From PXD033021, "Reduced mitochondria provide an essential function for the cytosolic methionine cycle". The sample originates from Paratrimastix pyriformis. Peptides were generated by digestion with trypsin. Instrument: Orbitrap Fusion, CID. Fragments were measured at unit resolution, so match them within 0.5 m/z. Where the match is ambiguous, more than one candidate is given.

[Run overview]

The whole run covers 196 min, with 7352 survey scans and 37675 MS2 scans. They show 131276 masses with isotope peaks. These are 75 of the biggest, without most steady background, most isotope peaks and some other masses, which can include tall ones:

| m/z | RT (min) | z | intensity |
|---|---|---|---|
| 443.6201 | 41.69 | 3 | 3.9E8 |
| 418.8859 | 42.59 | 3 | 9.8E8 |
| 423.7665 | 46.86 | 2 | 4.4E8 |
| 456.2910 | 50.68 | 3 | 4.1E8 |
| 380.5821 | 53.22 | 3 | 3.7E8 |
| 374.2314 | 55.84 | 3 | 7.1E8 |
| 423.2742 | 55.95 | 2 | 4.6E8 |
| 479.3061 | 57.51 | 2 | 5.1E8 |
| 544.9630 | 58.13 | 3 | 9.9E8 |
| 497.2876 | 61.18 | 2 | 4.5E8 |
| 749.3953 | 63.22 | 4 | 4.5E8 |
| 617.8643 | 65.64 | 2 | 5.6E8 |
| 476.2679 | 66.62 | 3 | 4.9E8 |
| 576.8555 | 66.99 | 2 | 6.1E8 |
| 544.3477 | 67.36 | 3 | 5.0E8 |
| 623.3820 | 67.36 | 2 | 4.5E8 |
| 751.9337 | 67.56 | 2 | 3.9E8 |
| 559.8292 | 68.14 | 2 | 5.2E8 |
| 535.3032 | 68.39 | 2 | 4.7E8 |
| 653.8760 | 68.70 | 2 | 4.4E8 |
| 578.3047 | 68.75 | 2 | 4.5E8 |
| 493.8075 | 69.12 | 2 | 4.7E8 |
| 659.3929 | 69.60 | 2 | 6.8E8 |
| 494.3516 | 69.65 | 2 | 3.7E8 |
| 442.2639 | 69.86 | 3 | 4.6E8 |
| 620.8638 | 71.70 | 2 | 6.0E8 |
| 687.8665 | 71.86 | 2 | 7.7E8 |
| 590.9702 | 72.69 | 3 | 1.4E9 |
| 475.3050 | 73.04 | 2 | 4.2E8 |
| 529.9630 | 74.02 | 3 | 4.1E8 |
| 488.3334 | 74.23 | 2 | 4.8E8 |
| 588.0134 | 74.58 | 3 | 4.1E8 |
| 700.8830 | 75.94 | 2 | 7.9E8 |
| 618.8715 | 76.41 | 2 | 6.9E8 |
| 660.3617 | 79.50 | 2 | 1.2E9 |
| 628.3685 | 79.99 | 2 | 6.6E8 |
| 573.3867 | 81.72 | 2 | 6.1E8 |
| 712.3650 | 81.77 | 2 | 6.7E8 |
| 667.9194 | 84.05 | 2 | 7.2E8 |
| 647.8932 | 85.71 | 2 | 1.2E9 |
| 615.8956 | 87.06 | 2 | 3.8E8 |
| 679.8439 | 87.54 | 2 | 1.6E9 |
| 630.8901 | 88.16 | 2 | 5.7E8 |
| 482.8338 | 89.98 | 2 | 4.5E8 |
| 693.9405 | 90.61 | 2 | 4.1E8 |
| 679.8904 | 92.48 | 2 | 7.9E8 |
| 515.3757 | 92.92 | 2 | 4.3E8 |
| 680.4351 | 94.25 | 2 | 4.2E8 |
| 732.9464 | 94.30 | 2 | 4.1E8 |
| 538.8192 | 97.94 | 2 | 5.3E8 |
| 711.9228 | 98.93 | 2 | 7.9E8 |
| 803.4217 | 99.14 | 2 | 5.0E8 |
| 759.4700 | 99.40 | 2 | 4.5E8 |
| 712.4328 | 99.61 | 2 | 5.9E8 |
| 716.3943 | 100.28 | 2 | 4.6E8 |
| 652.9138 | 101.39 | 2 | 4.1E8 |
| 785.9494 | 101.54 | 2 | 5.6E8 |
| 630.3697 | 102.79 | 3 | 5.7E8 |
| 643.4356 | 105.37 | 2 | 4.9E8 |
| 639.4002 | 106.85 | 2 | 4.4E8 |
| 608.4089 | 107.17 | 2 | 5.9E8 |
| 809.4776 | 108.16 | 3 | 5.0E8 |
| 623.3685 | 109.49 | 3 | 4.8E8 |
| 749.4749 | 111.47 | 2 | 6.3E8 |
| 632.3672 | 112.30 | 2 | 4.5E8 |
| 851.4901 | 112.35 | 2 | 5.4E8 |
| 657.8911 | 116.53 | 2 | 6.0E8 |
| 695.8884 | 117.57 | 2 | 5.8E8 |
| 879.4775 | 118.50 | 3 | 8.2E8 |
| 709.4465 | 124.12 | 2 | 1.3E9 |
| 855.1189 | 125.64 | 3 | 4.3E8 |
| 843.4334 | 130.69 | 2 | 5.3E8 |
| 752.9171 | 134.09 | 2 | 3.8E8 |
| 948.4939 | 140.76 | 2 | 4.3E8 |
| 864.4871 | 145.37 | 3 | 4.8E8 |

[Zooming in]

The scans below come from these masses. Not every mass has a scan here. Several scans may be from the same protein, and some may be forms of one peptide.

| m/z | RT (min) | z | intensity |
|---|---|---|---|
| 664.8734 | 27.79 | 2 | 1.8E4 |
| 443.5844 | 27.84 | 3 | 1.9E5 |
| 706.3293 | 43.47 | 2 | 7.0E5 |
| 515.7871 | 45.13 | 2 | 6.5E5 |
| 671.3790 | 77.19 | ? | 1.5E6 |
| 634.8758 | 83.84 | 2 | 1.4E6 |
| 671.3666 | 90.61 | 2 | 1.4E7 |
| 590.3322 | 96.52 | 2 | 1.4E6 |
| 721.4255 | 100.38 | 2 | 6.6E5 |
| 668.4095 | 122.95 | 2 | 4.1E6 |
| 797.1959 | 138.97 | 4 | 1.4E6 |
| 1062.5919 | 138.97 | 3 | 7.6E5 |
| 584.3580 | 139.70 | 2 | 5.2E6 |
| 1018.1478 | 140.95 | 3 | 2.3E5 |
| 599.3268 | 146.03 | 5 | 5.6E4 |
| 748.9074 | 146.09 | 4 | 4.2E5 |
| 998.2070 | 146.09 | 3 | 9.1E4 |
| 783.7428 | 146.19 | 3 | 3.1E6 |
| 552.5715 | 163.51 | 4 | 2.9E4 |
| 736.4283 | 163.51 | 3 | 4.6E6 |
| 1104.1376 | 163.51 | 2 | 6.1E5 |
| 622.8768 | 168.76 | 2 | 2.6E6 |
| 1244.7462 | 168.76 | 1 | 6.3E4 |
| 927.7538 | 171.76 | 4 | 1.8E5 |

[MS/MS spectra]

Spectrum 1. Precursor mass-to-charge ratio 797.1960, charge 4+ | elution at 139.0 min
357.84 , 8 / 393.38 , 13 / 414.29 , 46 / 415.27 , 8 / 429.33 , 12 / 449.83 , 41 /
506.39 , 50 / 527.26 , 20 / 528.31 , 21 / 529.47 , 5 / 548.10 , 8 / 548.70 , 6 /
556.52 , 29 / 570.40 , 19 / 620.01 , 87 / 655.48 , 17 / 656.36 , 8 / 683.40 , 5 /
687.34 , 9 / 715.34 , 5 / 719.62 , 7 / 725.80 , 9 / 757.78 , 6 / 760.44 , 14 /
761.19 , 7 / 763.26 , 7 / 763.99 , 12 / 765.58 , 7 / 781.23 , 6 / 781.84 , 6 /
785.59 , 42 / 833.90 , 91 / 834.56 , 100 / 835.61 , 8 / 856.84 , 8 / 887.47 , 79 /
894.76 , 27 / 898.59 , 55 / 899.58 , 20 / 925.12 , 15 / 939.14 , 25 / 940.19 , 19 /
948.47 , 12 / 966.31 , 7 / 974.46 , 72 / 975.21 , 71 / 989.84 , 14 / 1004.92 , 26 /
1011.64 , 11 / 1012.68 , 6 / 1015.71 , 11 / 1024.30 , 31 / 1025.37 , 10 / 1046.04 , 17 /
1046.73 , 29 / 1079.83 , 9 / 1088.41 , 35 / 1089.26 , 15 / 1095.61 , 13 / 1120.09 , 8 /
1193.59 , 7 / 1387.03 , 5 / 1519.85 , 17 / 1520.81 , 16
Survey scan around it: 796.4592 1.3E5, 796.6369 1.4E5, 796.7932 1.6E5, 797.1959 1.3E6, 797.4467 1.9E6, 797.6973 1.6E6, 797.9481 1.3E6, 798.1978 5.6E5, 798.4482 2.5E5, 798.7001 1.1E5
Fragment annotation:
620.01 b9++
974.46 y15++
898.59 b6
506.39 b7++
414.29 y4
785.59 b5
449.83 b6++
1088.41 y17++
1024.30 y16++
939.14 y14++
899.58 b6 13C
527.26 y5
570.40 b8++
1046.04 b15++
1519.85 y13
655.48 b10++
1520.81 y13 13C
989.84 b14++
760.44 y13++
393.38 b5++
1095.61 y9
948.47 y8
1011.64 b7
725.80 y17+++
687.34 y6
415.27 y4 13C
357.84 b4++
1193.59 b17++
1012.68 b7 13C
683.40 y16+++
1387.03 b20++
Hits:
1. (+229.16)-QINEALLQVAK(+229.16)PDVIFM(+15.99)NC(+57.02)LPAAR, near certain
Protein: ornithine carbamoyltransferase (PAPYR_1385, A0ABQ8UXT3)

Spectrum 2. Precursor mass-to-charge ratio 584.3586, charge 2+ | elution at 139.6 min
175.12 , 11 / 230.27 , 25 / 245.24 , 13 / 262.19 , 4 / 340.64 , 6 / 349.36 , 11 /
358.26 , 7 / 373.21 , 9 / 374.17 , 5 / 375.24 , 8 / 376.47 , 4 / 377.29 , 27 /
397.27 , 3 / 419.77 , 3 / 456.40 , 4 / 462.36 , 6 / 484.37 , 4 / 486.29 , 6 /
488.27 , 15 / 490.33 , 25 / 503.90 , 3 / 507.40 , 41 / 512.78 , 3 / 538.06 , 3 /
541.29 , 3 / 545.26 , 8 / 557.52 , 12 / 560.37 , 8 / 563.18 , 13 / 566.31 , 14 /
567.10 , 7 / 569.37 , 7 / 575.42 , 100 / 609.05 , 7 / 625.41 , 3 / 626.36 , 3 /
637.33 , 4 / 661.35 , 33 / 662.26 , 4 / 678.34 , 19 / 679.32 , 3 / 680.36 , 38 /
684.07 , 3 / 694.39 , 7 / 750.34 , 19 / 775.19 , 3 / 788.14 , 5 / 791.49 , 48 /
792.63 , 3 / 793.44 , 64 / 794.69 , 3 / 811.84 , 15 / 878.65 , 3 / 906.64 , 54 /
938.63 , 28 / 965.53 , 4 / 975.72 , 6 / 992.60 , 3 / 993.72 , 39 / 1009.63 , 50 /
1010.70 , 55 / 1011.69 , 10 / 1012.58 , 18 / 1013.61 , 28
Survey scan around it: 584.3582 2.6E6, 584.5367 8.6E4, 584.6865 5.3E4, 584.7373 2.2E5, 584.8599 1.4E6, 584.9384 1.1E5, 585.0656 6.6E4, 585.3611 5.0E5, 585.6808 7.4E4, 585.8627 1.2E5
Fragment annotation:
575.42 parent-H2O++
793.44 b5
791.49 y7
993.72 b7
680.36 b4
377.29 b1
488.27 y4
175.12 y1
349.36 a1
545.26 y5
375.24 y3
358.26 y3-NH3
975.72 b7-H2O
792.63 y7 13C
Hits:
1. (+229.16)-FVFGISLR, toss-up
Protein: Uncharacterized protein (PAPYR_357, A0ABQ8UVG8), if the peptide is right

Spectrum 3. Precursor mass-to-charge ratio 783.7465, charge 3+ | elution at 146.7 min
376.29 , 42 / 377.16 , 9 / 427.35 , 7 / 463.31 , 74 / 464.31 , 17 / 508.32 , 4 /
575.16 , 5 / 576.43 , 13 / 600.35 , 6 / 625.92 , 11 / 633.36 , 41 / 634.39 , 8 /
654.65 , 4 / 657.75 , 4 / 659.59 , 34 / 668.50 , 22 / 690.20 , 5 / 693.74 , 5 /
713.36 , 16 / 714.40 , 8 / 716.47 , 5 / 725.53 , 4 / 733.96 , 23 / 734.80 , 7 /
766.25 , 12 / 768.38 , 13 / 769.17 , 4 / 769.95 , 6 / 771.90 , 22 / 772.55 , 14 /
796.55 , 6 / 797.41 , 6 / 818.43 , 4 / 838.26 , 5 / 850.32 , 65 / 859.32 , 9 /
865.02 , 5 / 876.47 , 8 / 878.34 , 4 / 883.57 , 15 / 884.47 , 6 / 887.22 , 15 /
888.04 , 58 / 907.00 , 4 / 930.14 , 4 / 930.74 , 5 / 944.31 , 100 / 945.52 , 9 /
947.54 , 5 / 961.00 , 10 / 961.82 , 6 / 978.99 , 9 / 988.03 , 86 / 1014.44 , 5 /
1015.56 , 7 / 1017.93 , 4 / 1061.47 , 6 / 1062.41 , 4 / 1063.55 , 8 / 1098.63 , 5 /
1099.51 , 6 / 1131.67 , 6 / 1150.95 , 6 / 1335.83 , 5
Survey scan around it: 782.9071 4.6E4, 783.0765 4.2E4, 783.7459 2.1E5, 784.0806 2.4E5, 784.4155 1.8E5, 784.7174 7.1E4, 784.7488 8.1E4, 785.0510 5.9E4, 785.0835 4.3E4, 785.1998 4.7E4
Fragment annotation:
944.31 b15++
463.31 y2
376.29 y1
633.36 y4
659.59 b10-H2O++
733.96 b11++
668.50 b10++
464.31 y2 13C
713.36 b5
883.57 y6
576.43 y3
768.38 b12-H2O++
377.16 y1 13C
859.32 b13++
714.40 b5 13C
634.39 y4 13C
876.47 b6
1131.67 b9-H2O
796.55 y5
884.47 y6 13C
600.35 b4
947.54 b7
1014.44 y7
1335.83 b10
Hits:
1. (+229.16)-GVDVIYADSWMSYGISK(+229.16), near certain
Protein: ornithine carbamoyltransferase (PAPYR_1385, A0ABQ8UXT3)

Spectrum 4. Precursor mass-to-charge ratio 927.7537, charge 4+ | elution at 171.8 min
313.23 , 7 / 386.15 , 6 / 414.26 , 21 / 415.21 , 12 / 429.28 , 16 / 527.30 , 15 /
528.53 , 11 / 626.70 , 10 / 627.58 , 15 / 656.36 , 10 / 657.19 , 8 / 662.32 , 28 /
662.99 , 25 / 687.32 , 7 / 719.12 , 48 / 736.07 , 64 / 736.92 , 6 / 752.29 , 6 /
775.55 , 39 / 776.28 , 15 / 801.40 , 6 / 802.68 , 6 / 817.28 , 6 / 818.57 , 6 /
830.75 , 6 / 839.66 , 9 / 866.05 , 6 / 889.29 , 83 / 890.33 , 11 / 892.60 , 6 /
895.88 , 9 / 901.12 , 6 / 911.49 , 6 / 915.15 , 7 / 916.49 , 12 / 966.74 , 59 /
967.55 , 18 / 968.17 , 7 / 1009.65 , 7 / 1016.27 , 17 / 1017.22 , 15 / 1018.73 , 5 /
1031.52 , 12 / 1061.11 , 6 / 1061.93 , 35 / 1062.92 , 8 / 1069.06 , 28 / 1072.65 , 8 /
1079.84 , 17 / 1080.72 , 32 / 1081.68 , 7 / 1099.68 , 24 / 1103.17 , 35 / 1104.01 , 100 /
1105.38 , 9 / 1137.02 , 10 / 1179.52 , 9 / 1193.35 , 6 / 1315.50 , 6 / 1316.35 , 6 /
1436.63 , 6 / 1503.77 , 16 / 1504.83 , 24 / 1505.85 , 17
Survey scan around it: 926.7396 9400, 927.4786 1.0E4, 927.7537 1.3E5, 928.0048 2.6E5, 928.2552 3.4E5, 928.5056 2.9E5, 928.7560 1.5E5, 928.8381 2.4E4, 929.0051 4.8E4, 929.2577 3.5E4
Compared with scan 1, the neutral mass is about 522.23 Da heavier. Recurring here: that scan's y4, y5 and y6.
Fragment annotation:
889.29 b13++
966.74 y15++
719.12 b10++
775.55 b11++
1103.17 b15++
662.32 b9++
414.26 y4
1016.27 y16++
1503.77 y13
527.30 y5
1137.02 y18++
839.66 b12++
1009.65 b6
687.32 y6
801.40 y7
1315.50 b19++
1436.63 b10
1193.35 y19++
Hits:
1. (+229.16)-FM(+15.99)PFQINEALLQVAK(+229.16)PDVIFMNC(+57.02)LPAAR, very likely
Protein: ornithine carbamoyltransferase (PAPYR_1385, A0ABQ8UXT3)

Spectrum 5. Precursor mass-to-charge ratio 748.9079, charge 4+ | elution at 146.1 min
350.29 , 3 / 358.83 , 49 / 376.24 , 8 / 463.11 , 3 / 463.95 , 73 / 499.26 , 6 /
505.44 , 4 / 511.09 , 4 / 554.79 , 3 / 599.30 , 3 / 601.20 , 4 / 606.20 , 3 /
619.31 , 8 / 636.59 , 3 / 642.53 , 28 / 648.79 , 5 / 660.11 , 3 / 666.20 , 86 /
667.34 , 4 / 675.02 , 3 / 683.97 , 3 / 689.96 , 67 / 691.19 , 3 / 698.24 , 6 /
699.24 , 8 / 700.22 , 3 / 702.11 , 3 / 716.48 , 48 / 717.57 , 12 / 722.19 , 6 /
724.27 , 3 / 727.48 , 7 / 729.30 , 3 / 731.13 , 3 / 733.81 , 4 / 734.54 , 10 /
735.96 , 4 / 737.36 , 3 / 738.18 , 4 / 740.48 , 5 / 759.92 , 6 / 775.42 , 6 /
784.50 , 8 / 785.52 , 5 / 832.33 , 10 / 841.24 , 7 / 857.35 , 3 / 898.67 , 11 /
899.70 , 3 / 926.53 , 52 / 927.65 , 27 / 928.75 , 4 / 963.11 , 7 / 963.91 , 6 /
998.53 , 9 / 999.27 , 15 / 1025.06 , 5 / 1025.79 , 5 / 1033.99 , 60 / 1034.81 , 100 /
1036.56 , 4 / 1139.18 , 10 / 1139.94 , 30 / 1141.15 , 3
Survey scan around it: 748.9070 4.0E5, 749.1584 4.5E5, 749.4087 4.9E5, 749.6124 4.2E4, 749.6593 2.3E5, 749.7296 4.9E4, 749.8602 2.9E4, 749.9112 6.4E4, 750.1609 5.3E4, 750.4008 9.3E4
Fragment annotation:
463.95 y6++
1033.99 b17++
926.53 y6
358.83 y4++
716.48 y4
927.65 y6 13C
717.57 y4 13C
898.67 b14++
832.33 b13-H2O++ or b13-NH3++
1139.18 b19++
998.53 b16++
784.50 b12++
619.31 y3
376.24 y1
963.11 b15++
505.44 y2
Hits:
1. (+229.16)-LWETDAHTLVATLDEAAPLPNEK(+229.16), near certain
Protein: Uncharacterized protein (PAPYR_1466, A0ABQ8UWS4)

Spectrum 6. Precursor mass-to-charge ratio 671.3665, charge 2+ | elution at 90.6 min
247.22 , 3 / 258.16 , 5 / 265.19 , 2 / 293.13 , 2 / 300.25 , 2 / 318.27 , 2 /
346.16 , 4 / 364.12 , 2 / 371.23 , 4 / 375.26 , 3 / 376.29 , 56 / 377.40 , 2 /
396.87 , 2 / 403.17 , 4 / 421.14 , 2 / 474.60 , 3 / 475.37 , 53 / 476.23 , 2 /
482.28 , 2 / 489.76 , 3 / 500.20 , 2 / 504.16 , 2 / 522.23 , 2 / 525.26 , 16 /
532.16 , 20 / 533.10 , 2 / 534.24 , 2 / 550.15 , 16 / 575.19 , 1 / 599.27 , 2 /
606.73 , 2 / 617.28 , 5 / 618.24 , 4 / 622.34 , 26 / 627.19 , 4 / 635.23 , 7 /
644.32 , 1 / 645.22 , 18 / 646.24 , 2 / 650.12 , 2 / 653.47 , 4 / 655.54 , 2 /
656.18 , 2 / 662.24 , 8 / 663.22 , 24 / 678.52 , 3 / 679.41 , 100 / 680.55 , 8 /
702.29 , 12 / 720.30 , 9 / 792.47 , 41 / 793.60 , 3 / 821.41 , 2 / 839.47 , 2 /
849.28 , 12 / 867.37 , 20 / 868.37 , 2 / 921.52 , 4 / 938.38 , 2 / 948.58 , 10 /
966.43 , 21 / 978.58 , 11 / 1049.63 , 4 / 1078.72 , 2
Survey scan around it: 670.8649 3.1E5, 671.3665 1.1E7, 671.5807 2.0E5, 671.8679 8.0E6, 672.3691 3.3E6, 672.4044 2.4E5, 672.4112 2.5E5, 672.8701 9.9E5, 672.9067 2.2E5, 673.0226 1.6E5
Fragment annotation:
679.41 y4
376.29 y1
475.37 y2
792.47 y5
622.34 y3
663.22 b6
966.43 b9
867.37 b8
532.16 b5-H2O
645.22 b6-H2O
525.26 y8++
550.15 b5
849.28 b8-H2O
702.29 b7-H2O
978.58 y7
720.30 b7
662.24 parent-H2O++
680.55 y4 13C
635.23 a6
403.17 b4-H2O
1049.63 y8
346.16 b3-H2O
921.52 y6
489.76 y7++
793.60 y5 13C
265.19 a2
364.12 b3
646.24 b6-H2O 13C
522.23 a5
293.13 b2
476.23 y2 13C
533.10 b5-H2O 13C
377.40 y1 13C
868.37 b8 13C
Hits:
1. EYAGEIGFVK(+229.16), near certain
Protein: Importin subunit alpha-2 (PAPYR_2964, A0ABQ8UQL1)

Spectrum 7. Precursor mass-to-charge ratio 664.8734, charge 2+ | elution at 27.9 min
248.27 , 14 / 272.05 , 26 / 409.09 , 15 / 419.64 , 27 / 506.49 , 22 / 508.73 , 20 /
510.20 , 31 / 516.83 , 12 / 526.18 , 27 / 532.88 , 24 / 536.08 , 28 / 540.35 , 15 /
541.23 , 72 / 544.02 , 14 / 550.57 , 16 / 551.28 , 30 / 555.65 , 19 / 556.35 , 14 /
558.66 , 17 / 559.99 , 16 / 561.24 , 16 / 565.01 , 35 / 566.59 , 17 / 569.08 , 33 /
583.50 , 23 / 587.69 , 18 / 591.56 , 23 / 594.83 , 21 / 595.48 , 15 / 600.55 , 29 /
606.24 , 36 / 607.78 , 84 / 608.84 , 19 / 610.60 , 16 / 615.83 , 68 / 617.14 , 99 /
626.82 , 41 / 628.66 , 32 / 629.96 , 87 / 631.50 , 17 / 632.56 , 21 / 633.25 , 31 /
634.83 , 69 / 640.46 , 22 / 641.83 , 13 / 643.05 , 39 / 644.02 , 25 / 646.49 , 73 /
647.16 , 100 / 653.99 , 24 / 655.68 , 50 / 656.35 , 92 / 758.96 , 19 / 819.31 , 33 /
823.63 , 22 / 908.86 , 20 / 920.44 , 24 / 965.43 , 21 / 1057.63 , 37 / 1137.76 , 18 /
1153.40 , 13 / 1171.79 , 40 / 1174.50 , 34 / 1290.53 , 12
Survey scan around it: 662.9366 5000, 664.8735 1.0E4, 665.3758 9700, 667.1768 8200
Fragment annotation:
647.16 y5
541.23 a3
655.68 parent-H2O++
1057.63 b7
569.08 b3
819.31 b5
510.20 y4
551.28 b3-H2O
272.05 y2
920.44 b6
409.09 y3
Hits:
1. (+229.16)-PNQLHTHPR, very likely
Protein: Importin subunit alpha-2 (PAPYR_2964, A0ABQ8UQL1)

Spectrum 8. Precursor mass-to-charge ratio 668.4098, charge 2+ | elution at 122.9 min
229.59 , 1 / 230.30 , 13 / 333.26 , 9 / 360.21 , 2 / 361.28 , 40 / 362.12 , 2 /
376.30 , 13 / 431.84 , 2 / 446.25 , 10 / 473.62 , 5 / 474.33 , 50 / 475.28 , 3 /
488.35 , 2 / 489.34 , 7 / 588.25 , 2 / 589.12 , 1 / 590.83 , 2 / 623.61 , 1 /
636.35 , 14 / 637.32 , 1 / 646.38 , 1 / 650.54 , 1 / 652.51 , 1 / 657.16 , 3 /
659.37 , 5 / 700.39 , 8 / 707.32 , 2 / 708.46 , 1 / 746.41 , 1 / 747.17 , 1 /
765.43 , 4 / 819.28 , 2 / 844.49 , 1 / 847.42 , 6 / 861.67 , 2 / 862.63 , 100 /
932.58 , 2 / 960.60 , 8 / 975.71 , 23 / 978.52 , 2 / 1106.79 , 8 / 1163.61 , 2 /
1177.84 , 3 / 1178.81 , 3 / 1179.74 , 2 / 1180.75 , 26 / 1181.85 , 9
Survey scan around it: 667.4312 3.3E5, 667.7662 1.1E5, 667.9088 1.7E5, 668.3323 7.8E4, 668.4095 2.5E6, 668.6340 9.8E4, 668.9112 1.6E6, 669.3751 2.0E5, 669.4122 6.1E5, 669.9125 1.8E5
Fragment annotation:
862.63 y5
474.33 b2
361.28 b1
975.71 y6
636.35 y3
376.30 y1
446.25 a2
333.26 a1
700.39 b4
960.60 b6
489.34 y2
847.42 b5
659.37 parent-H2O++
765.43 y4
475.28 b2 13C
362.12 b1 13C
637.32 y3 13C
Hits:
1. (+229.16)-MLPEFLK(+229.16), near certain
Protein: DNA-directed RNA polymerase subunit beta (PAPYR_2188, A0ABQ8USS4)

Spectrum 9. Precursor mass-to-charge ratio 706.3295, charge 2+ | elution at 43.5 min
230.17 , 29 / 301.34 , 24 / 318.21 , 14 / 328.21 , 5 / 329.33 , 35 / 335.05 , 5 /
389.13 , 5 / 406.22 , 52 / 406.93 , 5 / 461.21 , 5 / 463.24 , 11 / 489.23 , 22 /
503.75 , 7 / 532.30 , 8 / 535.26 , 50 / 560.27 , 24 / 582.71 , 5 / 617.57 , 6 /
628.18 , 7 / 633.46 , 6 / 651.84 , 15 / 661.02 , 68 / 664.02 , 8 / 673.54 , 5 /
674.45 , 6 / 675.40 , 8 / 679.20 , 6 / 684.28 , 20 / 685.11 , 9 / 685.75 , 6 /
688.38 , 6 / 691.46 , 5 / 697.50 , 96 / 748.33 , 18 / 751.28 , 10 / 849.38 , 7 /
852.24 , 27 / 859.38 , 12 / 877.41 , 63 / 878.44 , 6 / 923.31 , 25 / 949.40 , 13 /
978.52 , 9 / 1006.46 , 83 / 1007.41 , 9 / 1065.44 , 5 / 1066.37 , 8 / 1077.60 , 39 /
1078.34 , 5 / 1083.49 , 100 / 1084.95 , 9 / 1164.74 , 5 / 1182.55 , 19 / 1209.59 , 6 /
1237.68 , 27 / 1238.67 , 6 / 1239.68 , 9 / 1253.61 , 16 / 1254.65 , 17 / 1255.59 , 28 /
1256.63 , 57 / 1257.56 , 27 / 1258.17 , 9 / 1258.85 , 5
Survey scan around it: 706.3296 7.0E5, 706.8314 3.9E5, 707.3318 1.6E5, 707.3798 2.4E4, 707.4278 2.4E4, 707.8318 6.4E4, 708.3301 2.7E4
Fragment annotation:
1083.49 y9
697.50 parent-H2O++
1006.46 b7
877.41 b6
406.22 y3
535.26 y4
1077.60 b8
329.33 b1
852.24 y7
1237.68 b9
923.31 y8
301.34 a1
560.27 b3
489.23 b2
748.33 b5
318.21 y2-NH3
859.38 b6-H2O
751.28 y6
1007.41 b7 13C
532.30 a3
1066.37 y9-NH3
849.38 a6
633.46 a4
878.44 b6 13C
1209.59 a9
1238.67 b9 13C
389.13 y3-NH3
335.05 y2
1065.44 y9-H2O
461.21 a2
Hits:
1. (+229.16)-VC(+57.02)ATSQ(+0.98)EAC(+57.02)R, near certain
Protein: ornithine carbamoyltransferase (PAPYR_1385, A0ABQ8UXT3)

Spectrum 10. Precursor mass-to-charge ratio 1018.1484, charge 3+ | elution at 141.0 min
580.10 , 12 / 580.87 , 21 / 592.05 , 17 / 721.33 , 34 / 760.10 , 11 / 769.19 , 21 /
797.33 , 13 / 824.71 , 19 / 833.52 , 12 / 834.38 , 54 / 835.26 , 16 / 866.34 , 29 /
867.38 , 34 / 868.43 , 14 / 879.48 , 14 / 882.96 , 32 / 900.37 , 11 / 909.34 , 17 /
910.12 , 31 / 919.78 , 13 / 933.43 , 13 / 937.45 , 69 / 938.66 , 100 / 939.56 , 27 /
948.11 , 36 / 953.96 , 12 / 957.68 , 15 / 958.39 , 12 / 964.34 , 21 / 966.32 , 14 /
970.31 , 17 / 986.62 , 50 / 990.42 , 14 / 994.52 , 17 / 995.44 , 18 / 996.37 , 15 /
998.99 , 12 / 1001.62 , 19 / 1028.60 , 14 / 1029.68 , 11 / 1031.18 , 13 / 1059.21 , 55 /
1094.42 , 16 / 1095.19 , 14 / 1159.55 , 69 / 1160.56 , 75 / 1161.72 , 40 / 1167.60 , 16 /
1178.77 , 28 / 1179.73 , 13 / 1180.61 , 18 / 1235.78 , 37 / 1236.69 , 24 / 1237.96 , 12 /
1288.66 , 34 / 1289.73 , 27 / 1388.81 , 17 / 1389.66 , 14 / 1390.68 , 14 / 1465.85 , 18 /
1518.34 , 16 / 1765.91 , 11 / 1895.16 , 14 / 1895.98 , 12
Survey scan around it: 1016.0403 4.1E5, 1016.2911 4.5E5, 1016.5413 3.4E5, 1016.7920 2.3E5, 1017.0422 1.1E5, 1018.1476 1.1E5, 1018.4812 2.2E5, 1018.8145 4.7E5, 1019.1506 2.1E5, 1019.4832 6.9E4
Fragment annotation:
1160.56 b10-H2O
1159.55 y9
937.45 b7
834.38 y6
1161.72 b10-H2O 13C
1235.78 b11
721.33 y5
1288.66 y10
882.96 b16++
866.34 b6
1289.73 y10 13C
1236.69 b11 13C
769.19 b14++
909.34 y15++
994.52 b8
835.26 y6 13C
1094.42 y20++
933.43 y7
833.52 b15++
760.10 b14-H2O++
Hits:
1. (+229.16)-GFDMSVAGPSGPGFEVEPEVLEEC(+57.02)QR, very likely
Protein: ornithine carbamoyltransferase (PAPYR_1385, A0ABQ8UXT3)

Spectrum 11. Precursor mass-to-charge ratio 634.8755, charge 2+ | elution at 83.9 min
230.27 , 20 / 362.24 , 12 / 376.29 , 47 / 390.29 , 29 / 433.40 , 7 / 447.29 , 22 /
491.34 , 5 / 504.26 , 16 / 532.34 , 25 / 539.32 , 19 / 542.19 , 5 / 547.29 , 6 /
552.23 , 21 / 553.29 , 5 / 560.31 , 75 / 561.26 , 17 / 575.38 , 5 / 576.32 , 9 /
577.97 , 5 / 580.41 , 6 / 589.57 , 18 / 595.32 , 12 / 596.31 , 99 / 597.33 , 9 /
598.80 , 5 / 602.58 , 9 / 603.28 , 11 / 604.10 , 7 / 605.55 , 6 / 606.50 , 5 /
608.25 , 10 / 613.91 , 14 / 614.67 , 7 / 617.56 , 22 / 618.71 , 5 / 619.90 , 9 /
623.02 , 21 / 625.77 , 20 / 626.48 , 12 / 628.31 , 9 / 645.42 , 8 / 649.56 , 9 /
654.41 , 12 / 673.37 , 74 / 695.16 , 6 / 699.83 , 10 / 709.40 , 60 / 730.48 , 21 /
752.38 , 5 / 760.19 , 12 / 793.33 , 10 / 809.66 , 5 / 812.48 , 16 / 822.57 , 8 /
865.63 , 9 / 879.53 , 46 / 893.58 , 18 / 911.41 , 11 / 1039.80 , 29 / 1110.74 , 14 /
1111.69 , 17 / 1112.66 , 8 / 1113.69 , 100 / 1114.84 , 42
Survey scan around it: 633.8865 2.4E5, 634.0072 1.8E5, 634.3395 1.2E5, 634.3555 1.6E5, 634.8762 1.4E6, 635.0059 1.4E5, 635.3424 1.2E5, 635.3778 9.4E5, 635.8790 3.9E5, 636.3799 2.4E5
Fragment annotation:
596.31 y3
560.31 b3
673.37 b4
709.40 y4
376.29 y1
879.53 y6
390.29 b1
532.34 a3
447.29 b2
730.48 b5
625.77 parent-H2O++
539.32 y2
893.58 b6
561.26 b3 13C
362.24 a1
597.33 y3 13C
822.57 y5
645.42 a4
542.19 b3-H2O
Hits:
1. (+229.16)-C(+57.02)GLIGYK(+229.16), near certain
Protein: DNA-directed RNA polymerase subunit beta (PAPYR_2188, A0ABQ8USS4)

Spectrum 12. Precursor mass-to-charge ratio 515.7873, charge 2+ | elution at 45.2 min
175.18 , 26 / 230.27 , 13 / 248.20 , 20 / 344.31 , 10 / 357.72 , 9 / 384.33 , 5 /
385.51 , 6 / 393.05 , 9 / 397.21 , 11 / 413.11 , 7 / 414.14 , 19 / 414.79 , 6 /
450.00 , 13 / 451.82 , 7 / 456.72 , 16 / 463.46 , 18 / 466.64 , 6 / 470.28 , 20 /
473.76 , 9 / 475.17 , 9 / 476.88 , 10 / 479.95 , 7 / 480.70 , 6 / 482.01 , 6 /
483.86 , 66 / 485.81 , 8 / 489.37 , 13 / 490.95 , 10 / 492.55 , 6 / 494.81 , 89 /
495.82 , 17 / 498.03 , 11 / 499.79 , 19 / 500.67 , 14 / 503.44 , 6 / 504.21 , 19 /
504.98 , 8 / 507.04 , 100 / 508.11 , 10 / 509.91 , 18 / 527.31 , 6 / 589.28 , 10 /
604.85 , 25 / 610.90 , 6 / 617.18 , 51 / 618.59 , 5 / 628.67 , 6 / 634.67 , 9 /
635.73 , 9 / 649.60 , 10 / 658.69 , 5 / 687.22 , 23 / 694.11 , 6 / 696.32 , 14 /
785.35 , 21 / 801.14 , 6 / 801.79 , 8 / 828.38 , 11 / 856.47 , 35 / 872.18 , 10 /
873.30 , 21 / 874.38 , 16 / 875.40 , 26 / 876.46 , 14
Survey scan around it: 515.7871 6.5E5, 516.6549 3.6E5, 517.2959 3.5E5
Compared with scan 1, this peptide measures about 2155.19 Da lighter. Shared peaks include scan 1's y4, y5 and y6.
Fragment annotation:
507.04 parent-H2O++
617.18 b3
856.47 b6
175.18 y1
687.22 y6
785.35 b5
414.14 y4
504.21 b2
696.32 b4-H2O
397.21 y4-NH3
344.31 b1 or y6++
589.28 a3
527.31 y5
Hits:
1. (+229.16)-NC(+57.02)LPAAR, very likely
Protein: ornithine carbamoyltransferase (PAPYR_1385, A0ABQ8UXT3)

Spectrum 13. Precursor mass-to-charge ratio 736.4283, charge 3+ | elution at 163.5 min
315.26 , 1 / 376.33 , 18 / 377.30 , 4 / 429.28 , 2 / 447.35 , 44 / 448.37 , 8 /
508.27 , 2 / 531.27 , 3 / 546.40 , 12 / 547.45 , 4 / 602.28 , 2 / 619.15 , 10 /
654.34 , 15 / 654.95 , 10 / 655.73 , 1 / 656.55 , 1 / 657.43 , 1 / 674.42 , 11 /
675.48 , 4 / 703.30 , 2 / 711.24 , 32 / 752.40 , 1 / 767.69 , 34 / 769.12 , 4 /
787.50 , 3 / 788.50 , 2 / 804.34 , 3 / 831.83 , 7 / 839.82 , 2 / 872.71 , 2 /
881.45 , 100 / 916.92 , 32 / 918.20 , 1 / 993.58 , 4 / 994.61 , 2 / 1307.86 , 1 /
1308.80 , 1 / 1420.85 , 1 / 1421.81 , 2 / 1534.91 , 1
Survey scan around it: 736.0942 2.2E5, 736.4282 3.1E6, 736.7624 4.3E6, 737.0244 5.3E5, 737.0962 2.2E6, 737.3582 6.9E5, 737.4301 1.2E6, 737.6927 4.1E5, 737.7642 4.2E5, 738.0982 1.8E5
Fragment annotation:
881.45 b13++
447.35 y2
767.69 b11++
916.92 b14++
711.24 b10++
376.33 y1
654.34 b9++
546.40 y3
674.42 y4
619.15 b8++
448.37 y2 13C
377.30 b1
675.48 y4 13C
547.45 y3 13C
993.58 b6
787.50 y5
508.27 b2
788.50 y5 13C
994.61 b6 13C
1420.85 b10
752.40 b4
Hits:
1. (+229.16)-FMPFQINEALLQVAK(+229.16), near certain
Protein: ornithine carbamoyltransferase (PAPYR_1385, A0ABQ8UXT3)

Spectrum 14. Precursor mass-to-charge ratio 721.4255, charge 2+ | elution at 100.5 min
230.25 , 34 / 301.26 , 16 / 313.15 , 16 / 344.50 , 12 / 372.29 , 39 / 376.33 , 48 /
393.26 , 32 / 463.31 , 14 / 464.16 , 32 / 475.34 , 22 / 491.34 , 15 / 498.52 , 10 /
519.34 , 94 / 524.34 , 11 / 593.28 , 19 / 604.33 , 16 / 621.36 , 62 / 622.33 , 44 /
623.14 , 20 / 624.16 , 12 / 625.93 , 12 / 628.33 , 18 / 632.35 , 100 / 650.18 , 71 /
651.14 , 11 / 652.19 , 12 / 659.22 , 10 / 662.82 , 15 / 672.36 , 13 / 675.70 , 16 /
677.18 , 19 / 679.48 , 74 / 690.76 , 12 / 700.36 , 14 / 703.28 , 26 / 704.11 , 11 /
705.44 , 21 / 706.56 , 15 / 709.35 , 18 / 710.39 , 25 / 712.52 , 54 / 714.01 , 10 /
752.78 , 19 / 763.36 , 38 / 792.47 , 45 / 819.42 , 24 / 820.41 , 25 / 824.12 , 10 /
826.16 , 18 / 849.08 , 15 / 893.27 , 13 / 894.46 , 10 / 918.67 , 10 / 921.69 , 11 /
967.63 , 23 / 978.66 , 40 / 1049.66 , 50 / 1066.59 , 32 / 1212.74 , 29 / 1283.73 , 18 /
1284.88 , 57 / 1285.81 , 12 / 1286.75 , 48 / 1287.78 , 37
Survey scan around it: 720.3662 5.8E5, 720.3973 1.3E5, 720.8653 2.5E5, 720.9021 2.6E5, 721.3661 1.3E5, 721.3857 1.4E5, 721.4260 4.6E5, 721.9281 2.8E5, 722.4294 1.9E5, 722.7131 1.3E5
Relative to scan 6, this peptide measures about 100.12 Da heavier. The peaks in common include that scan's y1, y2, y4, y5, y6, y7 and y8. Moved by the same mass: scan 6's b2 to 393.26 (b1 here), b3 to 464.16 (b2 here), b5 to 650.18 (b4 here), b6 to 763.36 (b5 here), b7 to 820.41 (b6 here).
Fragment annotation:
632.35 b4-H2O
679.48 y4
650.18 b4
712.52 parent-H2O++
1049.66 y8
376.33 y1
792.47 y5
978.66 y7
763.36 b5
393.26 b1
1066.59 b8
464.16 b2
820.41 b6
967.63 b7
475.34 y2
604.33 y3-H2O
921.69 y6
651.14 b4 13C
Hits:
1. (+229.16)-YAGEIGFVK(+229.16), near certain
Protein: Importin subunit alpha-2 (PAPYR_2964, A0ABQ8UQL1)

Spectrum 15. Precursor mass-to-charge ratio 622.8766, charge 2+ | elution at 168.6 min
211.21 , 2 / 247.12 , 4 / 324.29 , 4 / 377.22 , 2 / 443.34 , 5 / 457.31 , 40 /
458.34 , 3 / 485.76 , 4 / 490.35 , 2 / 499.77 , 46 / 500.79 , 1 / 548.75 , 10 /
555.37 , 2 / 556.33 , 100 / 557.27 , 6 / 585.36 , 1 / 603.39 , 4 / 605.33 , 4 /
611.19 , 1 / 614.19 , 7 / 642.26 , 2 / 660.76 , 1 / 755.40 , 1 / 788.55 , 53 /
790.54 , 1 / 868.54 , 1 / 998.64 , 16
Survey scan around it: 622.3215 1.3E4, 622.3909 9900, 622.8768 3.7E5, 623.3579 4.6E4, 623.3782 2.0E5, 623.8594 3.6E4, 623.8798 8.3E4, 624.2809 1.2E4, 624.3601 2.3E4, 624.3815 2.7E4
Fragment annotation:
788.55 b5
457.31 y4
998.64 b7
603.39 b3
247.12 y2
458.34 y4 13C
377.22 b1
490.35 b2
Hits:
1. (+229.16)-FLLGQPLLD, near certain
Protein: ornithine carbamoyltransferase (PAPYR_1385, A0ABQ8UXT3)

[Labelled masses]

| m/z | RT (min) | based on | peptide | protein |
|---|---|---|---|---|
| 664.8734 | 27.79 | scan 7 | (+229.16)-PNQLHTHPR | Importin subunit alpha-2 (A0ABQ8UQL1) |
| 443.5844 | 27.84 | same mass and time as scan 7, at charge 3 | (+229.16)-PNQLHTHPR | Importin subunit alpha-2 (A0ABQ8UQL1) |
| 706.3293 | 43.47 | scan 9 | (+229.16)-VC(+57.02)ATSQ(+0.98)EAC(+57.02)R | ornithine carbamoyltransferase (A0ABQ8UXT3) |
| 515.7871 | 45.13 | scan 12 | (+229.16)-NC(+57.02)LPAAR | ornithine carbamoyltransferase (A0ABQ8UXT3) |
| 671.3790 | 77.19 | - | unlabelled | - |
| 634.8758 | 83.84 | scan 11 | (+229.16)-C(+57.02)GLIGYK(+229.16) | DNA-directed RNA polymerase subunit beta (A0ABQ8USS4) |
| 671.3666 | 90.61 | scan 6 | EYAGEIGFVK(+229.16) | Importin subunit alpha-2 (A0ABQ8UQL1) |
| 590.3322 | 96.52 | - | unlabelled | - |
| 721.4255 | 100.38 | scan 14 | (+229.16)-YAGEIGFVK(+229.16) | Importin subunit alpha-2 (A0ABQ8UQL1) |
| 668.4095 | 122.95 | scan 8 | (+229.16)-MLPEFLK(+229.16) | DNA-directed RNA polymerase subunit beta (A0ABQ8USS4) |
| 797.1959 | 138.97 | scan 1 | (+229.16)-QINEALLQVAK(+229.16)PDVIFM(+15.99)NC(+57.02)LPAAR | ornithine carbamoyltransferase (A0ABQ8UXT3) |
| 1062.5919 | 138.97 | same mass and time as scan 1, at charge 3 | (+229.16)-QINEALLQVAK(+229.16)PDVIFM(+15.99)NC(+57.02)LPAAR | ornithine carbamoyltransferase (A0ABQ8UXT3) |
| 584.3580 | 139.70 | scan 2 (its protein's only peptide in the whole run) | (+229.16)-FVFGISLR (uncertain) | Uncharacterized protein (A0ABQ8UVG8), if the peptide is right (rests on one peptide) |
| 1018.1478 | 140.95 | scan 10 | (+229.16)-GFDMSVAGPSGPGFEVEPEVLEEC(+57.02)QR | ornithine carbamoyltransferase (A0ABQ8UXT3) |
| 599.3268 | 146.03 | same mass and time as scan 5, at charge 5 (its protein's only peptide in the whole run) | (+229.16)-LWETDAHTLVATLDEAAPLPNEK(+229.16) | Uncharacterized protein (A0ABQ8UWS4) (rests on one peptide) |
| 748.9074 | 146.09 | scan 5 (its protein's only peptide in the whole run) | (+229.16)-LWETDAHTLVATLDEAAPLPNEK(+229.16) | Uncharacterized protein (A0ABQ8UWS4) (rests on one peptide) |
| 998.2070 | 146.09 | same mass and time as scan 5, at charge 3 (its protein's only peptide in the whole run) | (+229.16)-LWETDAHTLVATLDEAAPLPNEK(+229.16) | Uncharacterized protein (A0ABQ8UWS4) (rests on one peptide) |
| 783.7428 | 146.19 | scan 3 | (+229.16)-GVDVIYADSWMSYGISK(+229.16) | ornithine carbamoyltransferase (A0ABQ8UXT3) |
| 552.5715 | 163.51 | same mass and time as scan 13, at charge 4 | (+229.16)-FMPFQINEALLQVAK(+229.16) | ornithine carbamoyltransferase (A0ABQ8UXT3) |
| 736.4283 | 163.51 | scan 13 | (+229.16)-FMPFQINEALLQVAK(+229.16) | ornithine carbamoyltransferase (A0ABQ8UXT3) |
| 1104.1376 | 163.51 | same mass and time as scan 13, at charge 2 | (+229.16)-FMPFQINEALLQVAK(+229.16) | ornithine carbamoyltransferase (A0ABQ8UXT3) |
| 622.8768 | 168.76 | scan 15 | (+229.16)-FLLGQPLLD | ornithine carbamoyltransferase (A0ABQ8UXT3) |
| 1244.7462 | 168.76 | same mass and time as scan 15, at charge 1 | (+229.16)-FLLGQPLLD | ornithine carbamoyltransferase (A0ABQ8UXT3) |
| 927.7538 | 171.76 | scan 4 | (+229.16)-FM(+15.99)PFQINEALLQVAK(+229.16)PDVIFMNC(+57.02)LPAAR | ornithine carbamoyltransferase (A0ABQ8UXT3) |

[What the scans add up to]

- Scans 1, 3, 4, 9, 10, 12, 13 and 15: 8 peptides of ornithine carbamoyltransferase (PAPYR_1385, A0ABQ8UXT3). These scans cover residues 173-198, 209-235, 245-272 and 305-313 of its 313 residues.
- Scans 6, 7 and 14: 3 peptides of Importin subunit alpha-2 (PAPYR_2964, A0ABQ8UQL1). These scans cover residues 2-10 and 43-52 of its 534 residues.
- Scans 8 and 11: 2 peptides of DNA-directed RNA polymerase subunit beta (PAPYR_2188, A0ABQ8USS4). These scans cover residues 38-44 and 1072-1078 of its 1120 residues.